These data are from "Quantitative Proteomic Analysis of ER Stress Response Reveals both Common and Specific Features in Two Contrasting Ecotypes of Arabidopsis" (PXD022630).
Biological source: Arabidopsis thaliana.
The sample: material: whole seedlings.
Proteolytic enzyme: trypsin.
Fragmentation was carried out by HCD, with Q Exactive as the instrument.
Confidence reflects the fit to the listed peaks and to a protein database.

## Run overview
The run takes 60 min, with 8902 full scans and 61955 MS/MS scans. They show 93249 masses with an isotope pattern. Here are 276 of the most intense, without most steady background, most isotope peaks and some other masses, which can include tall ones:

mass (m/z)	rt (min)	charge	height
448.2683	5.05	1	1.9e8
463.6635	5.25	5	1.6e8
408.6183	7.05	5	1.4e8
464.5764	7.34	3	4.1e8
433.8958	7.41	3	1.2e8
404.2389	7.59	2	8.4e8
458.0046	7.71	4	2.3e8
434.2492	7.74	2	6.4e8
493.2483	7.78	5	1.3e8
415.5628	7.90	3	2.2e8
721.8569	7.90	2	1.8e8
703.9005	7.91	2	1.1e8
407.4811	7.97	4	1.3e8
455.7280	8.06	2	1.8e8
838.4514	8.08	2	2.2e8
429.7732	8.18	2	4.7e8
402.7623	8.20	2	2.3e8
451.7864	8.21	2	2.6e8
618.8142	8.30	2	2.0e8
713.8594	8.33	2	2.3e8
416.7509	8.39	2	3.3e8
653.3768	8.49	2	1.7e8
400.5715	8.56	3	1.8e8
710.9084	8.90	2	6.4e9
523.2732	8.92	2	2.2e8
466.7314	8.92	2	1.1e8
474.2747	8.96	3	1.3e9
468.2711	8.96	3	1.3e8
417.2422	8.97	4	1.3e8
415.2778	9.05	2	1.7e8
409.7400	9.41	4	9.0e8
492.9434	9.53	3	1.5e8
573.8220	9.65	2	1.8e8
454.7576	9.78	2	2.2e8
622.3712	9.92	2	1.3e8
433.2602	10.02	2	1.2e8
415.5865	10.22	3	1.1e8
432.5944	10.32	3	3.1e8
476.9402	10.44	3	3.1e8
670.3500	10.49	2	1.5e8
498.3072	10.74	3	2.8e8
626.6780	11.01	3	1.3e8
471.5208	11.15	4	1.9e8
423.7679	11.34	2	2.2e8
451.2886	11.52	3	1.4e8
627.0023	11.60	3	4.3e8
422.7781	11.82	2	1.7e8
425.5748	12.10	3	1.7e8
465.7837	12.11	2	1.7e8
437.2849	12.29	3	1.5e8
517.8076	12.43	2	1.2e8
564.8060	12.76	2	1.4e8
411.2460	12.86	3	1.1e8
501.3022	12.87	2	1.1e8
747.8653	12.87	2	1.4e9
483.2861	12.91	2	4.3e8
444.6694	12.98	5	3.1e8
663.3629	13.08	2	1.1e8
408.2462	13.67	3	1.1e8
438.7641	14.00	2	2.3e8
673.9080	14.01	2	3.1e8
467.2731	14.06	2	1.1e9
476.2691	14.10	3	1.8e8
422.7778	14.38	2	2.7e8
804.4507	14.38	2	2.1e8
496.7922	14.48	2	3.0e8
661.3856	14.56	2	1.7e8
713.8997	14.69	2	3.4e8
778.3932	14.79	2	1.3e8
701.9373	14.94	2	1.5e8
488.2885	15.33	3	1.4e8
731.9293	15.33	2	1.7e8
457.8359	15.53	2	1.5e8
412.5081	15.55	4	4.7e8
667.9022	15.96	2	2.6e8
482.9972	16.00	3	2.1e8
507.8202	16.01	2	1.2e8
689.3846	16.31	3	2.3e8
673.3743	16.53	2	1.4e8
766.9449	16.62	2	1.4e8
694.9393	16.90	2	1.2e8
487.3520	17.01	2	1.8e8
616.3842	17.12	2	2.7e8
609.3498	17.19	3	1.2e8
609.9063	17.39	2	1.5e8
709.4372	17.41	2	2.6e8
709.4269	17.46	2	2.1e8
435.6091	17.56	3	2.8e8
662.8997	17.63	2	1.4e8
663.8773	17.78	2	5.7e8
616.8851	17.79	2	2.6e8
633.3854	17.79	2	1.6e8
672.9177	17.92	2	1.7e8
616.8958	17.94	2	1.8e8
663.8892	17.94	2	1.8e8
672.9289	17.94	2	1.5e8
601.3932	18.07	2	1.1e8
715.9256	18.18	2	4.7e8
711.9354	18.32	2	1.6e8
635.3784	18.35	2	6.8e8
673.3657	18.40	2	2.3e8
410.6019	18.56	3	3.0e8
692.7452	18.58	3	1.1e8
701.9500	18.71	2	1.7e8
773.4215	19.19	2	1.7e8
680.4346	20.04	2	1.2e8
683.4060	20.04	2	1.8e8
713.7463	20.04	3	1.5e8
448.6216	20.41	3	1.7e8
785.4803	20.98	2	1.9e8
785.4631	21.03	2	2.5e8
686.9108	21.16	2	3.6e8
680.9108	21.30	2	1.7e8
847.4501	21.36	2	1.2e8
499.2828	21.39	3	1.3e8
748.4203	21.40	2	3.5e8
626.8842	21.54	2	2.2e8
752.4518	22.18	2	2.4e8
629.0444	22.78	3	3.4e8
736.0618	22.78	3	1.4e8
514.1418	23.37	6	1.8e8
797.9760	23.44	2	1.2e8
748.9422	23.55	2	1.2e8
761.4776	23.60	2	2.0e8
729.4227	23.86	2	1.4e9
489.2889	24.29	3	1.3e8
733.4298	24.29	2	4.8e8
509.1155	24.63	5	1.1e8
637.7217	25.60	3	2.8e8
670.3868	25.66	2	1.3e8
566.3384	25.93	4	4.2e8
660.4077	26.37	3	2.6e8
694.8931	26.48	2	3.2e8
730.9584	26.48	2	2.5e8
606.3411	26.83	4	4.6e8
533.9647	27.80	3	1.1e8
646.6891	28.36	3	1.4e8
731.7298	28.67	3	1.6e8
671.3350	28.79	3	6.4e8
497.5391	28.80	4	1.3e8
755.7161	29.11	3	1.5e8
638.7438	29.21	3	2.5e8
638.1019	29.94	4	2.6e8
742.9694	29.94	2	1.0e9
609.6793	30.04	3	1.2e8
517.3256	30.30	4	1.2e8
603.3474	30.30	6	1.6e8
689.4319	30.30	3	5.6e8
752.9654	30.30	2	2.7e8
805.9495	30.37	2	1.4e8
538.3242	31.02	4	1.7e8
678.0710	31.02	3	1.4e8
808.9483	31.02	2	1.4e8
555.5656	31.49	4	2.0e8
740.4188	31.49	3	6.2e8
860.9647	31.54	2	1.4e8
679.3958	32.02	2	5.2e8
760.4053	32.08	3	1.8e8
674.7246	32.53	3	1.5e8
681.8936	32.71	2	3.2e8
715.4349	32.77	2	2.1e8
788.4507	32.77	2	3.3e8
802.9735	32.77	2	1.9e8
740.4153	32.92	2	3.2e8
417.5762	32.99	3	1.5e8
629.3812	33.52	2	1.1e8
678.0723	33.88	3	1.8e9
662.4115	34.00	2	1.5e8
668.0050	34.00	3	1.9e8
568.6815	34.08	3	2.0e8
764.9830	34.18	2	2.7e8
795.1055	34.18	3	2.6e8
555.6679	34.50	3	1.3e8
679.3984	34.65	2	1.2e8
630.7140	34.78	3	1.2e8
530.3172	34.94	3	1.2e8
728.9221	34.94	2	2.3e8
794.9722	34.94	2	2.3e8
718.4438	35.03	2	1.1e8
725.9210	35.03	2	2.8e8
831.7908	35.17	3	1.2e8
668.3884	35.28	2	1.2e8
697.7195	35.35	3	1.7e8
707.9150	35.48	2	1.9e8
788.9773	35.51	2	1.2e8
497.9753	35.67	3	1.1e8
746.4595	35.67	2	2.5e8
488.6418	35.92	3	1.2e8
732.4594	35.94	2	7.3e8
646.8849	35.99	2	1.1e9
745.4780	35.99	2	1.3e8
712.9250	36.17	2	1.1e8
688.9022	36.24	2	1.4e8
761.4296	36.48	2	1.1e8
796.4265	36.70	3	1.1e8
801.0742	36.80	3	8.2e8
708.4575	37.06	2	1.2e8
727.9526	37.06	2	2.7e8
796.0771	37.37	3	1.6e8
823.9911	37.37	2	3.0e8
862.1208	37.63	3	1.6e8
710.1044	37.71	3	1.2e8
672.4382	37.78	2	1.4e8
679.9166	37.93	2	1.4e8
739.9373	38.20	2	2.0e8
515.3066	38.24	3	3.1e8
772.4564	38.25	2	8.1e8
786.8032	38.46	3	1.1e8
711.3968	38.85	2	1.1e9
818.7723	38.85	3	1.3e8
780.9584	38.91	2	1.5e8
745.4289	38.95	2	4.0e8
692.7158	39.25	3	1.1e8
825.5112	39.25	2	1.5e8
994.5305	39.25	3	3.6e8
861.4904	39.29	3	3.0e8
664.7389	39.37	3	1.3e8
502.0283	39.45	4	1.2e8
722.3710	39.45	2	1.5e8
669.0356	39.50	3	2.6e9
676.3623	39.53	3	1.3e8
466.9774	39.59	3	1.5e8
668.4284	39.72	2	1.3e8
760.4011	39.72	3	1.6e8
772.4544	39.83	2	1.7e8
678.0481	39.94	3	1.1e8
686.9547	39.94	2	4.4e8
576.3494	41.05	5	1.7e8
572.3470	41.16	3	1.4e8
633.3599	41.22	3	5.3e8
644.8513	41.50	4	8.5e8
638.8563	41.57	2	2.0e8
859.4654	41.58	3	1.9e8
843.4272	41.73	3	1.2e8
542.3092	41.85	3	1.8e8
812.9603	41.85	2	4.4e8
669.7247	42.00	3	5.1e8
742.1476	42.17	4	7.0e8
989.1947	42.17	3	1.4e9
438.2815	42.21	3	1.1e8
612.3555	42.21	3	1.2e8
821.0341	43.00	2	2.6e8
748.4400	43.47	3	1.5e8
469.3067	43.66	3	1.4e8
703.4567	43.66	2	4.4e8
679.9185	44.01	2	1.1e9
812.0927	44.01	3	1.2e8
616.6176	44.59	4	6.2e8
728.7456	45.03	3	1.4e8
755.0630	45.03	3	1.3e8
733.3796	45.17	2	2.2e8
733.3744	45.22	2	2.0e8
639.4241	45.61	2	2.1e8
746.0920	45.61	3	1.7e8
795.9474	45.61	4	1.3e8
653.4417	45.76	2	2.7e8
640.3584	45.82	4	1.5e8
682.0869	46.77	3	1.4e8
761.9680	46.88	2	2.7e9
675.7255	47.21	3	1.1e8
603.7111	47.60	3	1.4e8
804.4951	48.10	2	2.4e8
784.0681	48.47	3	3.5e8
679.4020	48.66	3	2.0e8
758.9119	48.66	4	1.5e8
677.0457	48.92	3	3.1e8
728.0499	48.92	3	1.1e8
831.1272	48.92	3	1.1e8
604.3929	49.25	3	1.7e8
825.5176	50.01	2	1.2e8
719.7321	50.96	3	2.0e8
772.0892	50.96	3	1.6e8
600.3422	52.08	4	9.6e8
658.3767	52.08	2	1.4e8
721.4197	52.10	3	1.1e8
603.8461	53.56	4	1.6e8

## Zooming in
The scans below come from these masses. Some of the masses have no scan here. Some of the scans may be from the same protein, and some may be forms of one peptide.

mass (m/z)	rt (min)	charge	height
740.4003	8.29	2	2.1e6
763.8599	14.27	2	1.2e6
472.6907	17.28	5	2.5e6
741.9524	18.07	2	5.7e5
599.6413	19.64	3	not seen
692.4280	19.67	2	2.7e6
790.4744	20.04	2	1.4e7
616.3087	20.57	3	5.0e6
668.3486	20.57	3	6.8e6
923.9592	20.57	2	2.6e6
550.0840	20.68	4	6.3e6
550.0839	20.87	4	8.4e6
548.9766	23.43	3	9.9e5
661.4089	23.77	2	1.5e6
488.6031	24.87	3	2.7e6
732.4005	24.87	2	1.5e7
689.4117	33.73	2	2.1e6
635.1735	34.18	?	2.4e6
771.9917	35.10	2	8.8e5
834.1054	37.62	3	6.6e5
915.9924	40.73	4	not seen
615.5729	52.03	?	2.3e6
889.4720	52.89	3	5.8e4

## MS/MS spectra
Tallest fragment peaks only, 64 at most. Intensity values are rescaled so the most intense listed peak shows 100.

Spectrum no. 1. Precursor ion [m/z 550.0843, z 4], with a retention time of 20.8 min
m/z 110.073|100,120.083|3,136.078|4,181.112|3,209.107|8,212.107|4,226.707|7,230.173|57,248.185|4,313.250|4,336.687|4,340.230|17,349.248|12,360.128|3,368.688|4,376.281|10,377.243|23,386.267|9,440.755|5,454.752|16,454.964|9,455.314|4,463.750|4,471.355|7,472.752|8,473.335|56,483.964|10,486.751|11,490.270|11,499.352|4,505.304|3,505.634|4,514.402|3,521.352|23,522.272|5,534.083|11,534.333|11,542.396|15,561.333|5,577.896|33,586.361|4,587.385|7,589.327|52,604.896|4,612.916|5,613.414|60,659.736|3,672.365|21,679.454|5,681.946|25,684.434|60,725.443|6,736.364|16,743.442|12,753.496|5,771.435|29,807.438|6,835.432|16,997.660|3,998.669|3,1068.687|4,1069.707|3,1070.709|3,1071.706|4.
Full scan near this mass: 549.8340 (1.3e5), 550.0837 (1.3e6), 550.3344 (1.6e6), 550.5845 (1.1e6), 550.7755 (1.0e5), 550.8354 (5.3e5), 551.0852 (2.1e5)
Fragment matches:
110.073  imm(H)
120.083  imm(F)
181.112  internal HA-CO
209.107  internal HA
212.107  internal PN
230.173  cleaved tag
349.248  a1
360.128  internal PDM[Oxidation]
376.281  y1
377.243  b1
454.964  y8 3+
471.355  internal LK[TMT6plex]
473.335  y2
486.751  b6 2+
505.304  b9 3+
505.634  b9 3+ isotope
521.352  y5 2+
522.272  b7 2+
534.083  prec-CH4SO 4+
534.333  prec-CH4SO 4+ isotope
542.396  internal ALK[TMT6plex]
561.333  a3
577.896  y6 2+
587.385  y3
589.327  b3
604.896  y7-NH3 2+
613.414  y7 2+
672.365  b4-CH4SO
679.454  internal HALK[TMT6plex]
681.946  y8 2+
684.434  y4
736.364  b4
771.435  b5-CH4SO
807.438  a5
835.432  b5
Likeliest peptide: [TMT6plex]-FPDM[Oxidation]VHALK[TMT6plex]PNPK[TMT6plex]
P(correct): 0.99
Could also be: -

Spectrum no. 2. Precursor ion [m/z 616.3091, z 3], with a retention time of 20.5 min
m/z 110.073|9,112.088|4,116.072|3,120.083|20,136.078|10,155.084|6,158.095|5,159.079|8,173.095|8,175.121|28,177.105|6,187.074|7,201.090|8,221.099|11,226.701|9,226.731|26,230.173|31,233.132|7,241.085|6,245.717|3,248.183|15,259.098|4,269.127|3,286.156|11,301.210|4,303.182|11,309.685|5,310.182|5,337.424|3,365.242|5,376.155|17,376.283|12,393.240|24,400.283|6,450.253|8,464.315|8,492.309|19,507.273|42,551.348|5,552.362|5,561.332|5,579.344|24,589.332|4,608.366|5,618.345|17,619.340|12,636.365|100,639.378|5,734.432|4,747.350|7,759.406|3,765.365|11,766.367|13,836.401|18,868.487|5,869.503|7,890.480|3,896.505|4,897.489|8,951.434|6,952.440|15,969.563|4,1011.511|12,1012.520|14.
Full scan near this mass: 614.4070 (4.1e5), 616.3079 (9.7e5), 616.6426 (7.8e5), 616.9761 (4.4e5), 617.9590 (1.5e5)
Fragment matches:
112.088  imm(R-NH3)
120.083  imm(F)
136.078  imm(Y)
155.084  internal GP
158.095  y1-NH3
159.079  internal DA-CO
173.095  internal AE-CO
175.121  y1
187.074  internal DA
201.090  internal AE
230.173  cleaved tag
241.085  internal EE-H2O
259.098  internal EE
286.156  y2-NH3
303.182  y2
365.242  a1
376.155  internal PYD
393.240  b1
450.253  y3
464.315  a2
492.309  b2
507.273  y4
551.348  a3
561.332  b3-H2O
579.344  b3
608.366  a4
636.365  b4
747.350  y6-H2O
765.365  y6
836.401  y7
951.434  y8
1011.511  b7
1012.520  b7 isotope
Likeliest peptide: [TMT6plex]-YVSGPYDAEEGFQR
P(correct): 0.99
Could also be: -

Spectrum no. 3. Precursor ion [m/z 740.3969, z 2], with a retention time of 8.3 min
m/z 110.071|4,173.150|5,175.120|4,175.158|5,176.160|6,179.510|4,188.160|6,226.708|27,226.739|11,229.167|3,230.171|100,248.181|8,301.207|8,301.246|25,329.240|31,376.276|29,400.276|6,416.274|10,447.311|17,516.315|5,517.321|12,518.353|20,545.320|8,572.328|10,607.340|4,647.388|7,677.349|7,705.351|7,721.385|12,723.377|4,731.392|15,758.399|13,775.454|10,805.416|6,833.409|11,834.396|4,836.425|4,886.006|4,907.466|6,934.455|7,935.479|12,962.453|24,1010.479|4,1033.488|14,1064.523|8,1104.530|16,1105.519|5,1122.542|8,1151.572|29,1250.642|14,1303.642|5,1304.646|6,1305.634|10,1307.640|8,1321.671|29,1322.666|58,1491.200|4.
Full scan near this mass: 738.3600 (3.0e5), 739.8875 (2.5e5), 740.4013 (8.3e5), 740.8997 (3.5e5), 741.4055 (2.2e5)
Fragment matches:
230.171  cleaved tag
301.246  a1
329.240  b1
376.276  y1
416.274  b2
447.311  y2
517.321  a3
518.353  y3
545.320  b3
647.388  y4
677.349  a4
705.351  b4
731.392  prec-H2O 2+
775.454  y5
805.416  a5
833.409  b5
934.455  a6
935.479  y6
962.453  b6
1033.488  b7
1064.523  y7
1104.530  b8
1105.519  b8 isotope
1151.572  y8
Likeliest peptide: [TMT6plex]-VSEC[Carbamidomethyl]QEAAK[TMT6plex]
P(correct): 0.90
Could also be: -

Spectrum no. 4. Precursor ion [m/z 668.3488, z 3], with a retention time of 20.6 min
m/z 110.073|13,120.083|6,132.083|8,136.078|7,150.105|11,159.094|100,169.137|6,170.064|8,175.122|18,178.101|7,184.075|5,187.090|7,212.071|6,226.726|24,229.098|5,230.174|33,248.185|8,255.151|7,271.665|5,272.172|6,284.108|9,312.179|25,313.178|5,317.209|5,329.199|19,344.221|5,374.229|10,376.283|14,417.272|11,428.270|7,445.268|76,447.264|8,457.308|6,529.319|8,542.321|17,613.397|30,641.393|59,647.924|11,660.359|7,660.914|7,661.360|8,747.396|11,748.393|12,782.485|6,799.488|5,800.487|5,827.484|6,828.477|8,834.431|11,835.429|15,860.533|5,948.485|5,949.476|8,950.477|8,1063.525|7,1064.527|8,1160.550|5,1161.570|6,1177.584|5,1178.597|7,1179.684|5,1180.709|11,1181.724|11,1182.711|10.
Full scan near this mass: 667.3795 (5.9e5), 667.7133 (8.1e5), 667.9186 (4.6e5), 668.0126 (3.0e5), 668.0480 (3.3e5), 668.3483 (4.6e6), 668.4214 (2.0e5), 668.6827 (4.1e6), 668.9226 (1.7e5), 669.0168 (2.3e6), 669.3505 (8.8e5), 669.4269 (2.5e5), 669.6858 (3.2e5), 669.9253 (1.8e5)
Fragment matches:
159.094  imm(W)
175.122  y1
229.098  internal NN
230.174  cleaved tag
255.151  y2-NH3
272.172  y2
312.179  y3-NH3
313.178  y3-NH3 isotope
317.209  b1
329.199  y3
374.229  b2
417.272  a3
428.270  y4
445.268  b3
529.319  y5
542.321  b4
613.397  a5
641.393  b5
660.359  y6
747.396  y7
799.488  a6
800.487  a6 isotope
827.484  b6
834.431  y8
948.485  y9
Likeliest peptide: [TMT6plex]-SGAPVWNNNSSMTVGPR
P(correct): 0.99
Could also be: -

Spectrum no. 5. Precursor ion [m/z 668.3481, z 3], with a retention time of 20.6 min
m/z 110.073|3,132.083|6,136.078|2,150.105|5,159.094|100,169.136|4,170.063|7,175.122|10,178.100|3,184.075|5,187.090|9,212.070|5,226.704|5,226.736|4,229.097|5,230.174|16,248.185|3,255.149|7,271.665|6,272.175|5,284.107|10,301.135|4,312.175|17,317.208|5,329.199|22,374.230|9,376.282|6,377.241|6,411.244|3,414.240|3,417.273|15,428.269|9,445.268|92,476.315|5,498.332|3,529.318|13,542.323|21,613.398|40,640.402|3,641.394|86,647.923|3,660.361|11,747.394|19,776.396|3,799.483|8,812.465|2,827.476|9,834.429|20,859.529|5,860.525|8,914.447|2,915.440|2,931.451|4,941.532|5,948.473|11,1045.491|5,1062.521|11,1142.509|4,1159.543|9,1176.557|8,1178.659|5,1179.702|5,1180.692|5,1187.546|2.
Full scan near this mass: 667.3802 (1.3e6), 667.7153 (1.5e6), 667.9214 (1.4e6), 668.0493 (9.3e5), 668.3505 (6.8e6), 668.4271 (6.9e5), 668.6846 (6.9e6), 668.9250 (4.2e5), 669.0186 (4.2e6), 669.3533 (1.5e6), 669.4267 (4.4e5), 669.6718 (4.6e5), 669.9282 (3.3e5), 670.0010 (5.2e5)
The same precursor as scan 4 and at about the same time. Shared peaks include that scan's y2, y3, y4, y5, y6, y7, y8 and y9.
Fragment matches:
159.094  imm(W)
175.122  y1
229.097  internal NN
230.174  cleaved tag
255.149  y2-NH3
272.175  y2
301.135  internal WN
312.175  y3-NH3
317.208  b1
329.199  y3
374.230  b2
411.244  y4-NH3
417.273  a3
428.269  y4
445.268  b3
529.318  y5
542.323  b4
613.398  a5
641.394  b5
660.361  y6
747.394  y7
799.483  a6
827.476  b6
834.429  y8
931.451  y9-NH3
948.473  y9
1045.491  y10-NH3
1062.521  y10
1159.543  y11-NH3
1176.557  y11
Likeliest peptide: [TMT6plex]-SGAPVWNNNSSMTVGPR
P(correct): 0.99
Could also be: -

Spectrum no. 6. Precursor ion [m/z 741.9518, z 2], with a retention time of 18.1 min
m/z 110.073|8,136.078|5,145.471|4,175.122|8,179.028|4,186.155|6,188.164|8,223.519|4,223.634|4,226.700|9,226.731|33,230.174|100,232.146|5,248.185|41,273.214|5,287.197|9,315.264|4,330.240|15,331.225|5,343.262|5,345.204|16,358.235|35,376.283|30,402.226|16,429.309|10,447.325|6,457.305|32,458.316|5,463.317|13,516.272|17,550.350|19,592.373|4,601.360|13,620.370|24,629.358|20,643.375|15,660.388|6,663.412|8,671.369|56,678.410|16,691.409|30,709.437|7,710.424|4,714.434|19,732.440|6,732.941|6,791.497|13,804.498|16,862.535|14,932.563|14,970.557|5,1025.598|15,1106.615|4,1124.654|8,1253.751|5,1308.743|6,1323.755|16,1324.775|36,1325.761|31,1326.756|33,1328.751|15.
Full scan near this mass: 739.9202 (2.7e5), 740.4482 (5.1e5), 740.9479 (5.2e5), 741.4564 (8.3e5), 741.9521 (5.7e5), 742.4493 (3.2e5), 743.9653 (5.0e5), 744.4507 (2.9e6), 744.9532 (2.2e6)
Fragment matches:
136.078  imm(Y)
230.174  cleaved tag
287.197  b1
330.240  a2
358.235  b2
376.283  y1
429.309  a3
457.305  b3
458.316  b3 isotope
463.317  y2
550.350  y3
592.373  a4
620.370  b4
663.412  a5
678.410  y4
691.409  b5
732.941  prec-NH3 2+
791.497  y5
804.498  b6
862.535  y6
932.563  b7
1025.598  y7
1106.615  b9
Likeliest peptide: [TMT6plex]-GAVYALQSSK[TMT6plex] as its M+1 isotope
P(correct): 0.99
Could also be: -

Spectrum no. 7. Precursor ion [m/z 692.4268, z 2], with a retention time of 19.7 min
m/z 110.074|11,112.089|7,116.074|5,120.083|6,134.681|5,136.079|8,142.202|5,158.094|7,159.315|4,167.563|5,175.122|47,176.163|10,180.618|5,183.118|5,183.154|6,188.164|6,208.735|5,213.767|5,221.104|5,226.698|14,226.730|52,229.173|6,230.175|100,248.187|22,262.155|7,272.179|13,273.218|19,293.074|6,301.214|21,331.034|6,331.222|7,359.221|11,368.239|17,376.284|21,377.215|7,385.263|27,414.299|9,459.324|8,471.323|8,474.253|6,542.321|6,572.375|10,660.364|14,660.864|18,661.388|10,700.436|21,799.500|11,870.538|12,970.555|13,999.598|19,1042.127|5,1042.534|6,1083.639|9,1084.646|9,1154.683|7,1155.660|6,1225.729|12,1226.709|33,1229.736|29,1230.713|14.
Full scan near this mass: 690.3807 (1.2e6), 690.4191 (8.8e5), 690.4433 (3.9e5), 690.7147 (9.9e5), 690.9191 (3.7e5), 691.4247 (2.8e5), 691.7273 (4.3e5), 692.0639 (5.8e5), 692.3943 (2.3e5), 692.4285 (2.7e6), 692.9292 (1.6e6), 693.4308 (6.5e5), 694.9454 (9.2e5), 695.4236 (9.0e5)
Fragment matches:
112.089  imm(R-NH3)
158.094  y1-NH3
175.122  y1
230.175  cleaved tag
273.218  a1
301.214  b1
368.239  y3-NH3
385.263  y3
414.299  b2
471.323  b3
542.321  y10 2+
572.375  b4
700.436  b5
799.500  b6
870.538  b7
970.555  y9
999.598  b8
1083.639  y10
1084.646  y10 isotope
Likeliest peptide: [TMT6plex]-ALGTQVAEPLR
P(correct): 0.99
Could also be: -

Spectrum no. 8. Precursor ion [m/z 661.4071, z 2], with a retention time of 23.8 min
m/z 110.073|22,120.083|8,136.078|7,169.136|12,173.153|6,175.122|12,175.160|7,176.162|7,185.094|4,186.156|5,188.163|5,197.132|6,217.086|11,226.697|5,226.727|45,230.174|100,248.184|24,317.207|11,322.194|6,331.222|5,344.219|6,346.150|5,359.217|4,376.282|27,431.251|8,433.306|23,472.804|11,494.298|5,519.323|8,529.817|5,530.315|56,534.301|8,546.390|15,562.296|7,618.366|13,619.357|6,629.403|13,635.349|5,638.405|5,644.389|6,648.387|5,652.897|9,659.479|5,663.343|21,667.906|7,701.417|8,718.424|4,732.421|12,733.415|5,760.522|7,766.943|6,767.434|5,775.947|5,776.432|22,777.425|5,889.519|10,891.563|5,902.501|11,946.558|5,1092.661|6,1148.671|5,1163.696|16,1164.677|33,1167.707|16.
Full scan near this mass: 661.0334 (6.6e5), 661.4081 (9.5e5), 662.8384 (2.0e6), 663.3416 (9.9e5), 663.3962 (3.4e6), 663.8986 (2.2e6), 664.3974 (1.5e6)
Fragment matches:
230.174  cleaved tag
317.207  b1
376.282  y1
431.251  b2
433.306  y2
494.298  y7-H2O 2+
534.301  a3
546.390  y3
562.296  b3
635.349  a4
652.897  prec-NH3 2+
659.479  y4
663.343  b4
760.522  y5
776.432  b5
777.425  b5 isotope
889.519  b6
891.563  y6
Likeliest peptide: [TMT6plex]-SNMTILGK[TMT6plex]
P(correct): 0.99
Could also be: -

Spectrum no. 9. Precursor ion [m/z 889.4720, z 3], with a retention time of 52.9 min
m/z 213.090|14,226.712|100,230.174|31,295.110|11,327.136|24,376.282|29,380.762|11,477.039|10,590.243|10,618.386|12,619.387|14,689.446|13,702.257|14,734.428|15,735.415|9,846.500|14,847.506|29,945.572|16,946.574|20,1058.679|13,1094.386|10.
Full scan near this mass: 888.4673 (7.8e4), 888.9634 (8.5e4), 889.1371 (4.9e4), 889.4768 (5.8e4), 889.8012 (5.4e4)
Fragment matches: -
Likeliest peptide: no confident match

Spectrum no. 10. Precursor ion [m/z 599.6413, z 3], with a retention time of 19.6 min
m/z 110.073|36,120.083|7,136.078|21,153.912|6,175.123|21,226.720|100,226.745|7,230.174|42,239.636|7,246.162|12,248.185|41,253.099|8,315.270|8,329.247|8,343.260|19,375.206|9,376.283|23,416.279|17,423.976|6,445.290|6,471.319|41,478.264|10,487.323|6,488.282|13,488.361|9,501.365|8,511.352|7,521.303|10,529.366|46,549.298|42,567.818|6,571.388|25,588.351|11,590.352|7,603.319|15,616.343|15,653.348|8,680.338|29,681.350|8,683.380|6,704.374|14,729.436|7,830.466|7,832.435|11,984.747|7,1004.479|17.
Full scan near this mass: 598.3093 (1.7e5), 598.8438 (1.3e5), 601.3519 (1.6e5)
Fragment matches:
175.123  y1
230.174  cleaved tag
246.162  y2
375.206  y3
478.264  b2
488.282  y4
521.303  a3
549.298  b3
603.319  y5
616.343  b4-CH4SO
680.338  b4
681.350  b4 isotope
704.374  y6
729.436  b5-CH4SO
832.435  y8
1004.479  y10
Likeliest peptide: [TMT6plex]-TM[Oxidation]AMIGDGATDLEAR
P(correct): 0.99
Could also be: -

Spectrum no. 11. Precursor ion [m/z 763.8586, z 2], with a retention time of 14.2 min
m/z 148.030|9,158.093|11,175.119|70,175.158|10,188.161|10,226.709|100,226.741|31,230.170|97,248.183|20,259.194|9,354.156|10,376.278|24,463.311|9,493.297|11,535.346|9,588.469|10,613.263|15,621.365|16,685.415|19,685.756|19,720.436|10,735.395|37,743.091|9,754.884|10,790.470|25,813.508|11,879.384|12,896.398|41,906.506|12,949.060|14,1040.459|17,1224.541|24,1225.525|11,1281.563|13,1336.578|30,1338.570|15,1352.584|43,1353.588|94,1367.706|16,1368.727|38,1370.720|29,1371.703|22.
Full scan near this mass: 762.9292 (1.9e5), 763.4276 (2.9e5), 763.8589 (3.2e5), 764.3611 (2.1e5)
Fragment matches: -
Likeliest peptide: no reliable match

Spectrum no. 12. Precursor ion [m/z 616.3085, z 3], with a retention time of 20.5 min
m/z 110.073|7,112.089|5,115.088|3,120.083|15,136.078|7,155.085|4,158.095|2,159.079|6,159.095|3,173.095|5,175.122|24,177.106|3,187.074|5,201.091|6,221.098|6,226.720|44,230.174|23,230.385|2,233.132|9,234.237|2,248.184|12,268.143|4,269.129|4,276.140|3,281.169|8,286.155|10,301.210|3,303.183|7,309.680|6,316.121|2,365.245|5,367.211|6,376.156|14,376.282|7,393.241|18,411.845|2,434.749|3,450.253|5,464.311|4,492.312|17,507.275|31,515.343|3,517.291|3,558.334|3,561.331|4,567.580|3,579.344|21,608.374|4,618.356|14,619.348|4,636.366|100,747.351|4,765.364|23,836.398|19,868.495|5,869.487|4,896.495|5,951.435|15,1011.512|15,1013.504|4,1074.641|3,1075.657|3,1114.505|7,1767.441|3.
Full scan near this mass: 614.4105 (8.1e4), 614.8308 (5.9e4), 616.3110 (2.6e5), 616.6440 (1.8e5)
The same precursor as scan 2 and at about the same time. The peaks in common include that scan's b7, y1, y2, y3, y4, y6, y7 and y8.
Fragment matches:
112.089  imm(R-NH3)
120.083  imm(F)
136.078  imm(Y)
155.085  internal GP
158.095  y1-NH3
159.079  internal DA-CO
173.095  internal AE-CO
175.122  y1
187.074  internal DA
201.091  internal AE
230.174  cleaved tag
276.140  internal FQ
286.155  y2-NH3
303.183  y2
316.121  internal DAE
365.245  a1
376.156  internal PYD
393.241  b1
450.253  y3
464.311  a2
492.312  b2
507.275  y4
561.331  b3-H2O
579.344  b3
608.374  a4
618.356  b4-H2O
636.366  b4
747.351  y6-H2O
765.364  y6
836.398  y7
868.495  a6
869.487  a6 isotope
896.495  b6
951.435  y8
1011.512  b7
1114.505  y9
Likeliest peptide: [TMT6plex]-YVSGPYDAEEGFQR
P(correct): 0.99
Could also be: -

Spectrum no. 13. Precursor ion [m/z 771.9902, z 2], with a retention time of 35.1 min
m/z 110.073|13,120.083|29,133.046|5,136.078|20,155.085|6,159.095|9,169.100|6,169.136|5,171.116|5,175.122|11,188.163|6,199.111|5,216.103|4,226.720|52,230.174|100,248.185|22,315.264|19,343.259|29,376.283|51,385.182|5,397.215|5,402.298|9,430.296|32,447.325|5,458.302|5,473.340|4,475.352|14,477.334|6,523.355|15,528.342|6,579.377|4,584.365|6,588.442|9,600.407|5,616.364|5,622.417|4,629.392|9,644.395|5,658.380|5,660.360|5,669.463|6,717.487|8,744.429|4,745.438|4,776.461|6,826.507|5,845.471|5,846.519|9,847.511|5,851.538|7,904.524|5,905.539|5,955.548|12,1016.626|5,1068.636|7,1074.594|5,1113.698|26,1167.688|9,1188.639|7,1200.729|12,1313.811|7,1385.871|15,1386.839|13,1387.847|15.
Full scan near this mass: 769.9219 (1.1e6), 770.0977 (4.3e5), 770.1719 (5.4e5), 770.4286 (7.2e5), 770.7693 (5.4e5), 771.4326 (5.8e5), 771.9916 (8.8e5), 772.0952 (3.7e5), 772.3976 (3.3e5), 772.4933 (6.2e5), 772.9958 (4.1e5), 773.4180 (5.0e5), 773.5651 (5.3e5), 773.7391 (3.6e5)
Fragment matches:
230.174  cleaved tag
315.264  a1
343.259  b1
376.283  y1
397.215  internal PGIE
402.298  a2
430.296  b2
475.352  y2
584.365  b4
588.442  y3
717.487  y4
826.507  b6
846.519  y5
847.511  y5 isotope
955.548  b7
1016.626  y7
1068.636  b8
1113.698  y8
1167.688  b9
1200.729  y9
Likeliest peptide: [TMT6plex]-LSPGIEELVK[TMT6plex]
P(correct): 0.99
Could also be: -

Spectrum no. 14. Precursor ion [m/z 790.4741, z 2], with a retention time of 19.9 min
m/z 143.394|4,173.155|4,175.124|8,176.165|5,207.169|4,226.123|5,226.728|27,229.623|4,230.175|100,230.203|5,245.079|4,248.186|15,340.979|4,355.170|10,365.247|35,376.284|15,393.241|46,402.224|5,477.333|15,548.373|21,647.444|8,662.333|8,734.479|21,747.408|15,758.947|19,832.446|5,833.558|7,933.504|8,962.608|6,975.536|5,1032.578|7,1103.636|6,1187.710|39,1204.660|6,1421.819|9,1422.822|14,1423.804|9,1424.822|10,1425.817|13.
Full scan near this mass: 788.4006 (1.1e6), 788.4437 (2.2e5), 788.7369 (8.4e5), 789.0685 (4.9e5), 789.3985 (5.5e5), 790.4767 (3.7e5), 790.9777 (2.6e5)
Fragment matches:
226.123  internal PGA
230.175  cleaved tag
355.170  internal PGAE
365.247  a1
376.284  y1
393.241  b1
477.333  y2
548.373  y3
647.444  y4
734.479  y5
747.408  b5
833.558  y6
933.504  b7
962.608  y7
1032.578  b8
1103.636  b9
1187.710  y10
1204.660  b10
Likeliest peptide: [TMT6plex]-YPGAEVSVATK[TMT6plex]
P(correct): 0.99
Could also be: -

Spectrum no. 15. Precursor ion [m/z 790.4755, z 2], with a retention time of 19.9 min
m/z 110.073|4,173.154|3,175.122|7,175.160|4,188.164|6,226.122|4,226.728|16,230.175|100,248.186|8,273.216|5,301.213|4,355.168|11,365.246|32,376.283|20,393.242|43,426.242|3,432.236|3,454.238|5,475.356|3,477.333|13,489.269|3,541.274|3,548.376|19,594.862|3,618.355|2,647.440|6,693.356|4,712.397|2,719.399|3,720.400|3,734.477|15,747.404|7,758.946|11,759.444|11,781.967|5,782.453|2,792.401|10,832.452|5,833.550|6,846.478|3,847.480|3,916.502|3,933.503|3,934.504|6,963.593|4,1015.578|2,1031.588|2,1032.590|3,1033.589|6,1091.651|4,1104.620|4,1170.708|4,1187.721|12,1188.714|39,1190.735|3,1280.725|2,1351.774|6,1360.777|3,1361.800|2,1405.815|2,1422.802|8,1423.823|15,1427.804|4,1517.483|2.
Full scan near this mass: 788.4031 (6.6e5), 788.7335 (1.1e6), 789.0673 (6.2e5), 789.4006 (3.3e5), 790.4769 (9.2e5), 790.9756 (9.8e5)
Same precursor as scan 14 and at about the same time. Shared peaks include that scan's b8, y1, y2, y3, y4, y5, y6 and y10.
Fragment matches:
226.122  internal PGA
230.175  cleaved tag
355.168  internal PGAE
365.246  a1
376.283  y1
393.242  b1
454.238  internal PGAEV
477.333  y2
541.274  internal PGAEVS
548.376  y3
618.355  b4
647.440  y4
719.399  a5
734.477  y5
747.404  b5
781.967  prec-NH3 2+
833.550  y6
846.478  b6
933.503  b7
1032.590  b8
1170.708  y10-NH3
1187.721  y10
Likeliest peptide: [TMT6plex]-YPGAEVSVATK[TMT6plex]
P(correct): 0.99
Could also be: -

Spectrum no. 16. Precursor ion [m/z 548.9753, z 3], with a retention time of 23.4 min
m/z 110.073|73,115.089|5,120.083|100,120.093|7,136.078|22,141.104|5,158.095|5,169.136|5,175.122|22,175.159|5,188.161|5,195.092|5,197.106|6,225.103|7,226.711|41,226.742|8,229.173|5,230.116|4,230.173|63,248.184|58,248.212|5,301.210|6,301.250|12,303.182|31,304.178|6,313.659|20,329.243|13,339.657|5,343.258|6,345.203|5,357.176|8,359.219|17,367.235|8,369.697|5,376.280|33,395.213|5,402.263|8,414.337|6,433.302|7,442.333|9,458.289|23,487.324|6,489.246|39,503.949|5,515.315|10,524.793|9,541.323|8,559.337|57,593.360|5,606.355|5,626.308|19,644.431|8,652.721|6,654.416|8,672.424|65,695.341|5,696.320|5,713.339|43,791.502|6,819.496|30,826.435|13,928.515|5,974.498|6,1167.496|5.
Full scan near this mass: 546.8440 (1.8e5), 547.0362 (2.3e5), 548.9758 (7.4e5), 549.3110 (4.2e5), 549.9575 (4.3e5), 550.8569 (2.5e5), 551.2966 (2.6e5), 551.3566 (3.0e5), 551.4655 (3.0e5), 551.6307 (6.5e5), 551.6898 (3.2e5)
Fragment matches:
110.073  imm(H)
120.083  imm(F)
158.095  y1-NH3
175.122  y1
195.092  internal HG
197.106  internal SH-CO
225.103  internal SH
230.173  cleaved tag
303.182  y2
313.659  y5 2+
357.176  y6 2+
359.219  b1
395.213  internal LSHG
458.289  b2
489.246  y4
541.323  b3-H2O
559.337  b3
626.308  y5
644.431  a4
654.416  b4-H2O
672.424  b4
695.341  y6-H2O
696.320  y6-NH3
713.339  y6
791.502  a5
819.496  b5
826.435  y7
Likeliest peptide: [TMT6plex]-EVTLFLSHGEQR
P(correct): 0.99
Could also be: -

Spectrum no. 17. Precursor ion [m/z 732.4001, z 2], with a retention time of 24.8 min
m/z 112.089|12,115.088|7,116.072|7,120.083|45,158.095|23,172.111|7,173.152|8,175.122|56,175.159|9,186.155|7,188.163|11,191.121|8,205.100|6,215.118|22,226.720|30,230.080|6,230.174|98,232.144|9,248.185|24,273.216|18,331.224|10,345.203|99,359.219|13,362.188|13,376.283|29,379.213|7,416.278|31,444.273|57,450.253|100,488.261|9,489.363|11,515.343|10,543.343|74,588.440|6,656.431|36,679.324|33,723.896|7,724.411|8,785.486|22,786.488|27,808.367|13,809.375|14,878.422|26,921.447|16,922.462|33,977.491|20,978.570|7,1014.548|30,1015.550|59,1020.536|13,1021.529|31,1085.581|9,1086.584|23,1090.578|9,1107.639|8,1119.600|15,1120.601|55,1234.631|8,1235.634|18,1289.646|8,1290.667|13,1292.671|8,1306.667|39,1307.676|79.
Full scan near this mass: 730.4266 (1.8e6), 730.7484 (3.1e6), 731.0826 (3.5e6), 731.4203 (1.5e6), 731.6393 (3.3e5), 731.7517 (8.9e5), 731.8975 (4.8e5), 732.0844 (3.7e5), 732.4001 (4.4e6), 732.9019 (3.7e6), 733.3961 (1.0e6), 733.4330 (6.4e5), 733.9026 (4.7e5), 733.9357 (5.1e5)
Fragment matches:
112.089  imm(R-NH3)
120.083  imm(F)
158.095  y1-NH3
175.122  y1
205.100  internal FG
215.118  y2-NH3
230.080  internal GGD
230.174  cleaved tag
232.144  y2
345.203  b1
362.188  y3-NH3
379.213  y3
416.278  a2
444.273  b2
450.253  y4
515.343  a3
543.343  b3
656.431  b4
679.324  y7
723.896  prec-NH3 2+
785.486  b5
808.367  y8
921.447  y9
1014.548  b8
1020.536  y10
1085.581  b9
1119.600  y11
Likeliest peptide: [TMT6plex]-DVVLEGGDAFGR
P(correct): 0.99
Could also be: -

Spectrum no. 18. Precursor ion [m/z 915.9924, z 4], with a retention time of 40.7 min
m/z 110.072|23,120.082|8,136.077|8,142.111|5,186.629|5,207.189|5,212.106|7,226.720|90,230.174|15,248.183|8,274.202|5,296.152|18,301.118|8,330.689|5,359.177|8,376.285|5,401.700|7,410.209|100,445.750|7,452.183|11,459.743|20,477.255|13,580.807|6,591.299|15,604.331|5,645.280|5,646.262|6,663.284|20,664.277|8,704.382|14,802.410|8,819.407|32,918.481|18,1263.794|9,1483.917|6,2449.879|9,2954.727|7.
Fragment matches: -
Likeliest peptide: unidentified

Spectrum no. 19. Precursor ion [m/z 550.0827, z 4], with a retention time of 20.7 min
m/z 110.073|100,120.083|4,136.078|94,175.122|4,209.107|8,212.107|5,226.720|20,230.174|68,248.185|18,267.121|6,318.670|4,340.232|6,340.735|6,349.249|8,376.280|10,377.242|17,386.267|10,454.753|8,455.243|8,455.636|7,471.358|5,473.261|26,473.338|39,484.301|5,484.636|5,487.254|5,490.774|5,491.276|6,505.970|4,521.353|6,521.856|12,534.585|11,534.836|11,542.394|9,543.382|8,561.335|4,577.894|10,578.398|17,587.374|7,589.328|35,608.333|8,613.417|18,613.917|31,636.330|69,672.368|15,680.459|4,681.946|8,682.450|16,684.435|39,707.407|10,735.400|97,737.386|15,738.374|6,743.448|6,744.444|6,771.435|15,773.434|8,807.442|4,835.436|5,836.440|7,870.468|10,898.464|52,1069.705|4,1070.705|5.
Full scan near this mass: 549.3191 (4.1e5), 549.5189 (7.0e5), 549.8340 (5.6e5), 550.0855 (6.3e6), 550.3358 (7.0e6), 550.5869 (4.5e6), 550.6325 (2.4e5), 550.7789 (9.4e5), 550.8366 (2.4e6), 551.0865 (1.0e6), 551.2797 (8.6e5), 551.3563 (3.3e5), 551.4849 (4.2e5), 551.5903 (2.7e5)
The same precursor as scan 1 and at about the same time. Recurring here: scan 1's y1, y2, y3, y4, y5 2+, y6 2+, y7 2+ and y8 2+.
Fragment matches:
110.073  imm(H)
120.083  imm(F)
230.174  cleaved tag
349.249  a1
376.280  y1
377.242  b1
473.338  y2
521.353  y5 2+
542.394  internal ALK[TMT6plex]
561.335  a3
577.894  y6 2+
587.374  y3
589.328  b3
613.417  y7 2+
672.368  b4-CH4SO
681.946  y8 2+
682.450  internal LK[TMT6plex]PN
684.435  y4
771.435  b5-CH4SO
807.442  a5
835.436  b5
Likeliest peptide: [TMT6plex]-FPDM[Oxidation]VHALK[TMT6plex]PNPK[TMT6plex]
P(correct): 0.99
Could also be: -

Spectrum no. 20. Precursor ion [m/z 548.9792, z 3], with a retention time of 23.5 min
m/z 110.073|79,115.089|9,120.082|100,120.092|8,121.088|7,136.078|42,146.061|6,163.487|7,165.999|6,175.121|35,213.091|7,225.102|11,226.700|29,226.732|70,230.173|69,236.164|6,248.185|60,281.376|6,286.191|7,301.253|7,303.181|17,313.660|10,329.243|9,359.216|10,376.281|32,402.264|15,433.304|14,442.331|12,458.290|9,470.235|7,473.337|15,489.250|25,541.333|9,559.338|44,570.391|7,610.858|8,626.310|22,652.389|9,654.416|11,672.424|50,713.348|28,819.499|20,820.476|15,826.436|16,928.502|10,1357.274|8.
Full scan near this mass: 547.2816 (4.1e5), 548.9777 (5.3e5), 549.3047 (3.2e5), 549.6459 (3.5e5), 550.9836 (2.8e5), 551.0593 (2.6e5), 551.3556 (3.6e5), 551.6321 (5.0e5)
Same precursor as scan 16 and at about the same time. Recurring here: scan 16's b5, y1, y2, y4, y5, y5 2+, y6 and y7.
Fragment matches:
110.073  imm(H)
120.082  imm(F)
121.088  imm(F) isotope
175.121  y1
225.102  internal SH
230.173  cleaved tag
303.181  y2
313.660  y5 2+
359.216  b1
458.290  b2
489.250  y4
541.333  b3-H2O
559.338  b3
626.310  y5
654.416  b4-H2O
672.424  b4
713.348  y6
819.499  b5
826.436  y7
Likeliest peptide: [TMT6plex]-EVTLFLSHGEQR
P(correct): 0.99
Could also be: -

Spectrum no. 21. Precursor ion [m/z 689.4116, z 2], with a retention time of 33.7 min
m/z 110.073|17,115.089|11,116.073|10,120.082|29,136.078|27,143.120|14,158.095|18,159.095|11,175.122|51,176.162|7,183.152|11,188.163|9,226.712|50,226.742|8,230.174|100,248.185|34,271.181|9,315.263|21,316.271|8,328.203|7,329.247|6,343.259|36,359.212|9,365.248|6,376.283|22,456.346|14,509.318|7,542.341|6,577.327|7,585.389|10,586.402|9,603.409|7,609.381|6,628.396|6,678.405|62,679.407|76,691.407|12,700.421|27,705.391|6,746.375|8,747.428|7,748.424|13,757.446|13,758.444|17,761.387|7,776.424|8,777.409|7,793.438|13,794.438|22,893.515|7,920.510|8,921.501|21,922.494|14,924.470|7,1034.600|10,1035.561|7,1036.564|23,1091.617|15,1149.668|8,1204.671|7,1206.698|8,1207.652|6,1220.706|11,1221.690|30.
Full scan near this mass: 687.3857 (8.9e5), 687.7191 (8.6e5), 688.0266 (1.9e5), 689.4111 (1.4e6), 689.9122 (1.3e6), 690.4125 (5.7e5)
Fragment matches:
136.078  imm(Y)
158.095  y1-NH3
175.122  y1
230.174  cleaved tag
271.181  y2-NH3
315.263  a1
316.271  a1 isotope
328.203  y3-NH3
343.259  b1
456.346  b2
585.389  b3
678.405  y6
700.421  b4
757.446  b5
793.438  y7
920.510  b6
922.494  y8
1035.561  y9
Likeliest peptide: [TMT6plex]-LIEN[Deamidated]GYLGLR
P(correct): 0.99
Could also be: -

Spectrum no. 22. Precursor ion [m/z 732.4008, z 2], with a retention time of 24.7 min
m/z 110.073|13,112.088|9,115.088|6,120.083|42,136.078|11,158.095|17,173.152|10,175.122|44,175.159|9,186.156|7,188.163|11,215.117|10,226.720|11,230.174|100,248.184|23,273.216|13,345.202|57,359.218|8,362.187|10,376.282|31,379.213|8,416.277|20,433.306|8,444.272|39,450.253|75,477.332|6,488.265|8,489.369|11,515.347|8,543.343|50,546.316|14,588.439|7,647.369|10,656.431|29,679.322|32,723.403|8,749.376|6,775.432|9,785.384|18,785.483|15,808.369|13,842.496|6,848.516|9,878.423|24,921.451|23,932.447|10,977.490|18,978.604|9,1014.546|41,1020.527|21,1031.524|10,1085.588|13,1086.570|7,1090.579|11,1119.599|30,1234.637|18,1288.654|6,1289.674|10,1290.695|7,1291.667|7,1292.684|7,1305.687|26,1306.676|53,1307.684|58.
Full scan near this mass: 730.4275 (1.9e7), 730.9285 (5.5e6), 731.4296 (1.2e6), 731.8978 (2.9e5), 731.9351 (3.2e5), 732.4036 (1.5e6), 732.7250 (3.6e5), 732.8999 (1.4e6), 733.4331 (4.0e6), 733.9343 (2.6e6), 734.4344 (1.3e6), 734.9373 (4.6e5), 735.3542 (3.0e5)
Same precursor as scan 17 and at about the same time. Shared peaks include that scan's y1, y3, y4, y7, y8, y9, y10 and y11.
Fragment matches:
112.088  imm(R-NH3)
120.083  imm(F)
158.095  y1-NH3
175.122  y1
215.117  y2-NH3
230.174  cleaved tag
345.202  b1
362.187  y3-NH3
379.213  y3
416.277  a2
444.272  b2
450.253  y4
515.347  a3
543.343  b3
656.431  b4
679.322  y7
723.403  prec-H2O 2+
785.483  b5
808.369  y8
842.496  b6
921.451  y9
1014.546  b8
1020.527  y10
1085.588  b9
1119.599  y11
1289.674  b11
1290.695  b11 isotope
Likeliest peptide: [TMT6plex]-DVVLEGGDAFGR
P(correct): 0.99
Could also be: -

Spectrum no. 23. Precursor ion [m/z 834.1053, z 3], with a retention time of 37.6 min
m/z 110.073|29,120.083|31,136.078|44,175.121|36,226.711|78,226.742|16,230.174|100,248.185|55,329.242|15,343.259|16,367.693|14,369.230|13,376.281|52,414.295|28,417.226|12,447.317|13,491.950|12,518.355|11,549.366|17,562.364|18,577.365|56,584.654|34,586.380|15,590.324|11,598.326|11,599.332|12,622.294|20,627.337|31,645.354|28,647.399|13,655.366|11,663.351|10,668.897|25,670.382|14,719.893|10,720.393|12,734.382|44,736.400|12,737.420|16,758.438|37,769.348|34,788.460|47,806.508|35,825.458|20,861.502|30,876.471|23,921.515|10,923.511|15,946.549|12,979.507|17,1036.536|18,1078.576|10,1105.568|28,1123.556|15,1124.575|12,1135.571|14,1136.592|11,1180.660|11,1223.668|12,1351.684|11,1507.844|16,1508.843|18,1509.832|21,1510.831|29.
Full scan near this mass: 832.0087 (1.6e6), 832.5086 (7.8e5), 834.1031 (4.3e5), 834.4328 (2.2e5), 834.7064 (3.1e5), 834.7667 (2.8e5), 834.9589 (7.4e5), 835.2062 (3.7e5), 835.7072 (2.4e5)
Fragment matches:
136.078  imm(Y)
230.174  cleaved tag
376.281  y1
562.364  y2
627.337  b4-H2O
645.354  b4
758.438  b5
788.460  y4
921.515  b6
1036.536  b7
1105.568  b8-H2O
1123.556  b8
1124.575  b8 isotope
Likeliest peptide: [TMT6plex]-ATQDLYDSIAAGNYPEWK[TMT6plex]
P(correct): 0.90
Could also be: -

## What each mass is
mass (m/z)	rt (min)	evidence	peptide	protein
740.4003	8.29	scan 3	[TMT6plex]-VSEC[Carbamidomethyl]QEAAK[TMT6plex]	GALAK
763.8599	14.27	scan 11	unknown	-
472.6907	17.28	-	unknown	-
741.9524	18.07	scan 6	[TMT6plex]-GAVYALQSSK[TMT6plex] as its M+1 isotope	GALAK
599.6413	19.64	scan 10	[TMT6plex]-TM[Oxidation]AMIGDGATDLEAR	PSP
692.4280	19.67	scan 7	[TMT6plex]-ALGTQVAEPLR	SH3P2
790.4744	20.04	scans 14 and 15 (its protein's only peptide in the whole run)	[TMT6plex]-YPGAEVSVATK[TMT6plex]	At1g06690 (rests on one peptide)
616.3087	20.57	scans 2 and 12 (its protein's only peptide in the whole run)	[TMT6plex]-YVSGPYDAEEGFQR	G6PD6 (rests on one peptide)
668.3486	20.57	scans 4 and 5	[TMT6plex]-SGAPVWNNNSSMTVGPR	CAT2
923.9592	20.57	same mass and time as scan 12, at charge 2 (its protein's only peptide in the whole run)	[TMT6plex]-YVSGPYDAEEGFQR	G6PD6 (rests on one peptide)
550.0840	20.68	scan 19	[TMT6plex]-FPDM[Oxidation]VHALK[TMT6plex]PNPK[TMT6plex]	CAT2 (or a close relative)
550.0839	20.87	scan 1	[TMT6plex]-FPDM[Oxidation]VHALK[TMT6plex]PNPK[TMT6plex]	CAT2 (or a close relative)
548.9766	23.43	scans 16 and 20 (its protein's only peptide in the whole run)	[TMT6plex]-EVTLFLSHGEQR	HHT1 (rests on one peptide)
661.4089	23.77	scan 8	[TMT6plex]-SNMTILGK[TMT6plex]	SH3P2
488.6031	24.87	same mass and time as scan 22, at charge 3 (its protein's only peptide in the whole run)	[TMT6plex]-DVVLEGGDAFGR	IGMT2 (or a close relative) (rests on one peptide)
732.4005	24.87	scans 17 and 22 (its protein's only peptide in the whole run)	[TMT6plex]-DVVLEGGDAFGR	IGMT2 (or a close relative) (rests on one peptide)
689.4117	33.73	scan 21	[TMT6plex]-LIEN[Deamidated]GYLGLR	GALAK
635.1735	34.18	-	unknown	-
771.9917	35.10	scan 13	[TMT6plex]-LSPGIEELVK[TMT6plex]	PSP
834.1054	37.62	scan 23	[TMT6plex]-ATQDLYDSIAAGNYPEWK[TMT6plex]	CAT2
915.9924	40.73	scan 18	unknown	-
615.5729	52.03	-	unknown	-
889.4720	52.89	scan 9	unknown	-

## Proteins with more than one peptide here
- Scans 1, 4, 5, 19 and 23: 3 peptides of Catalase-2 (CAT2, P25819). These scans cover residues 21-37, 151-163 and 251-268 of its 492 residues. 1 of the peptides could also come from a close relative.
- Scans 3, 6 and 21: 3 peptides of Galacturonokinase (GALAK, Q8VYG2). These scans cover residues 119-128, 183-192 and 254-262 of its 424 residues.
- Scans 7 and 8: 2 peptides of SH3 domain-containing protein 2 (SH3P2, Q8VWF1). These scans cover residues 128-138 and 202-209 of its 368 residues.
- Scans 10 and 13: 2 peptides of Phosphoserine phosphatase, chloroplastic (PSP, O82796). These scans cover residues 156-165 and 242-256 of its 295 residues.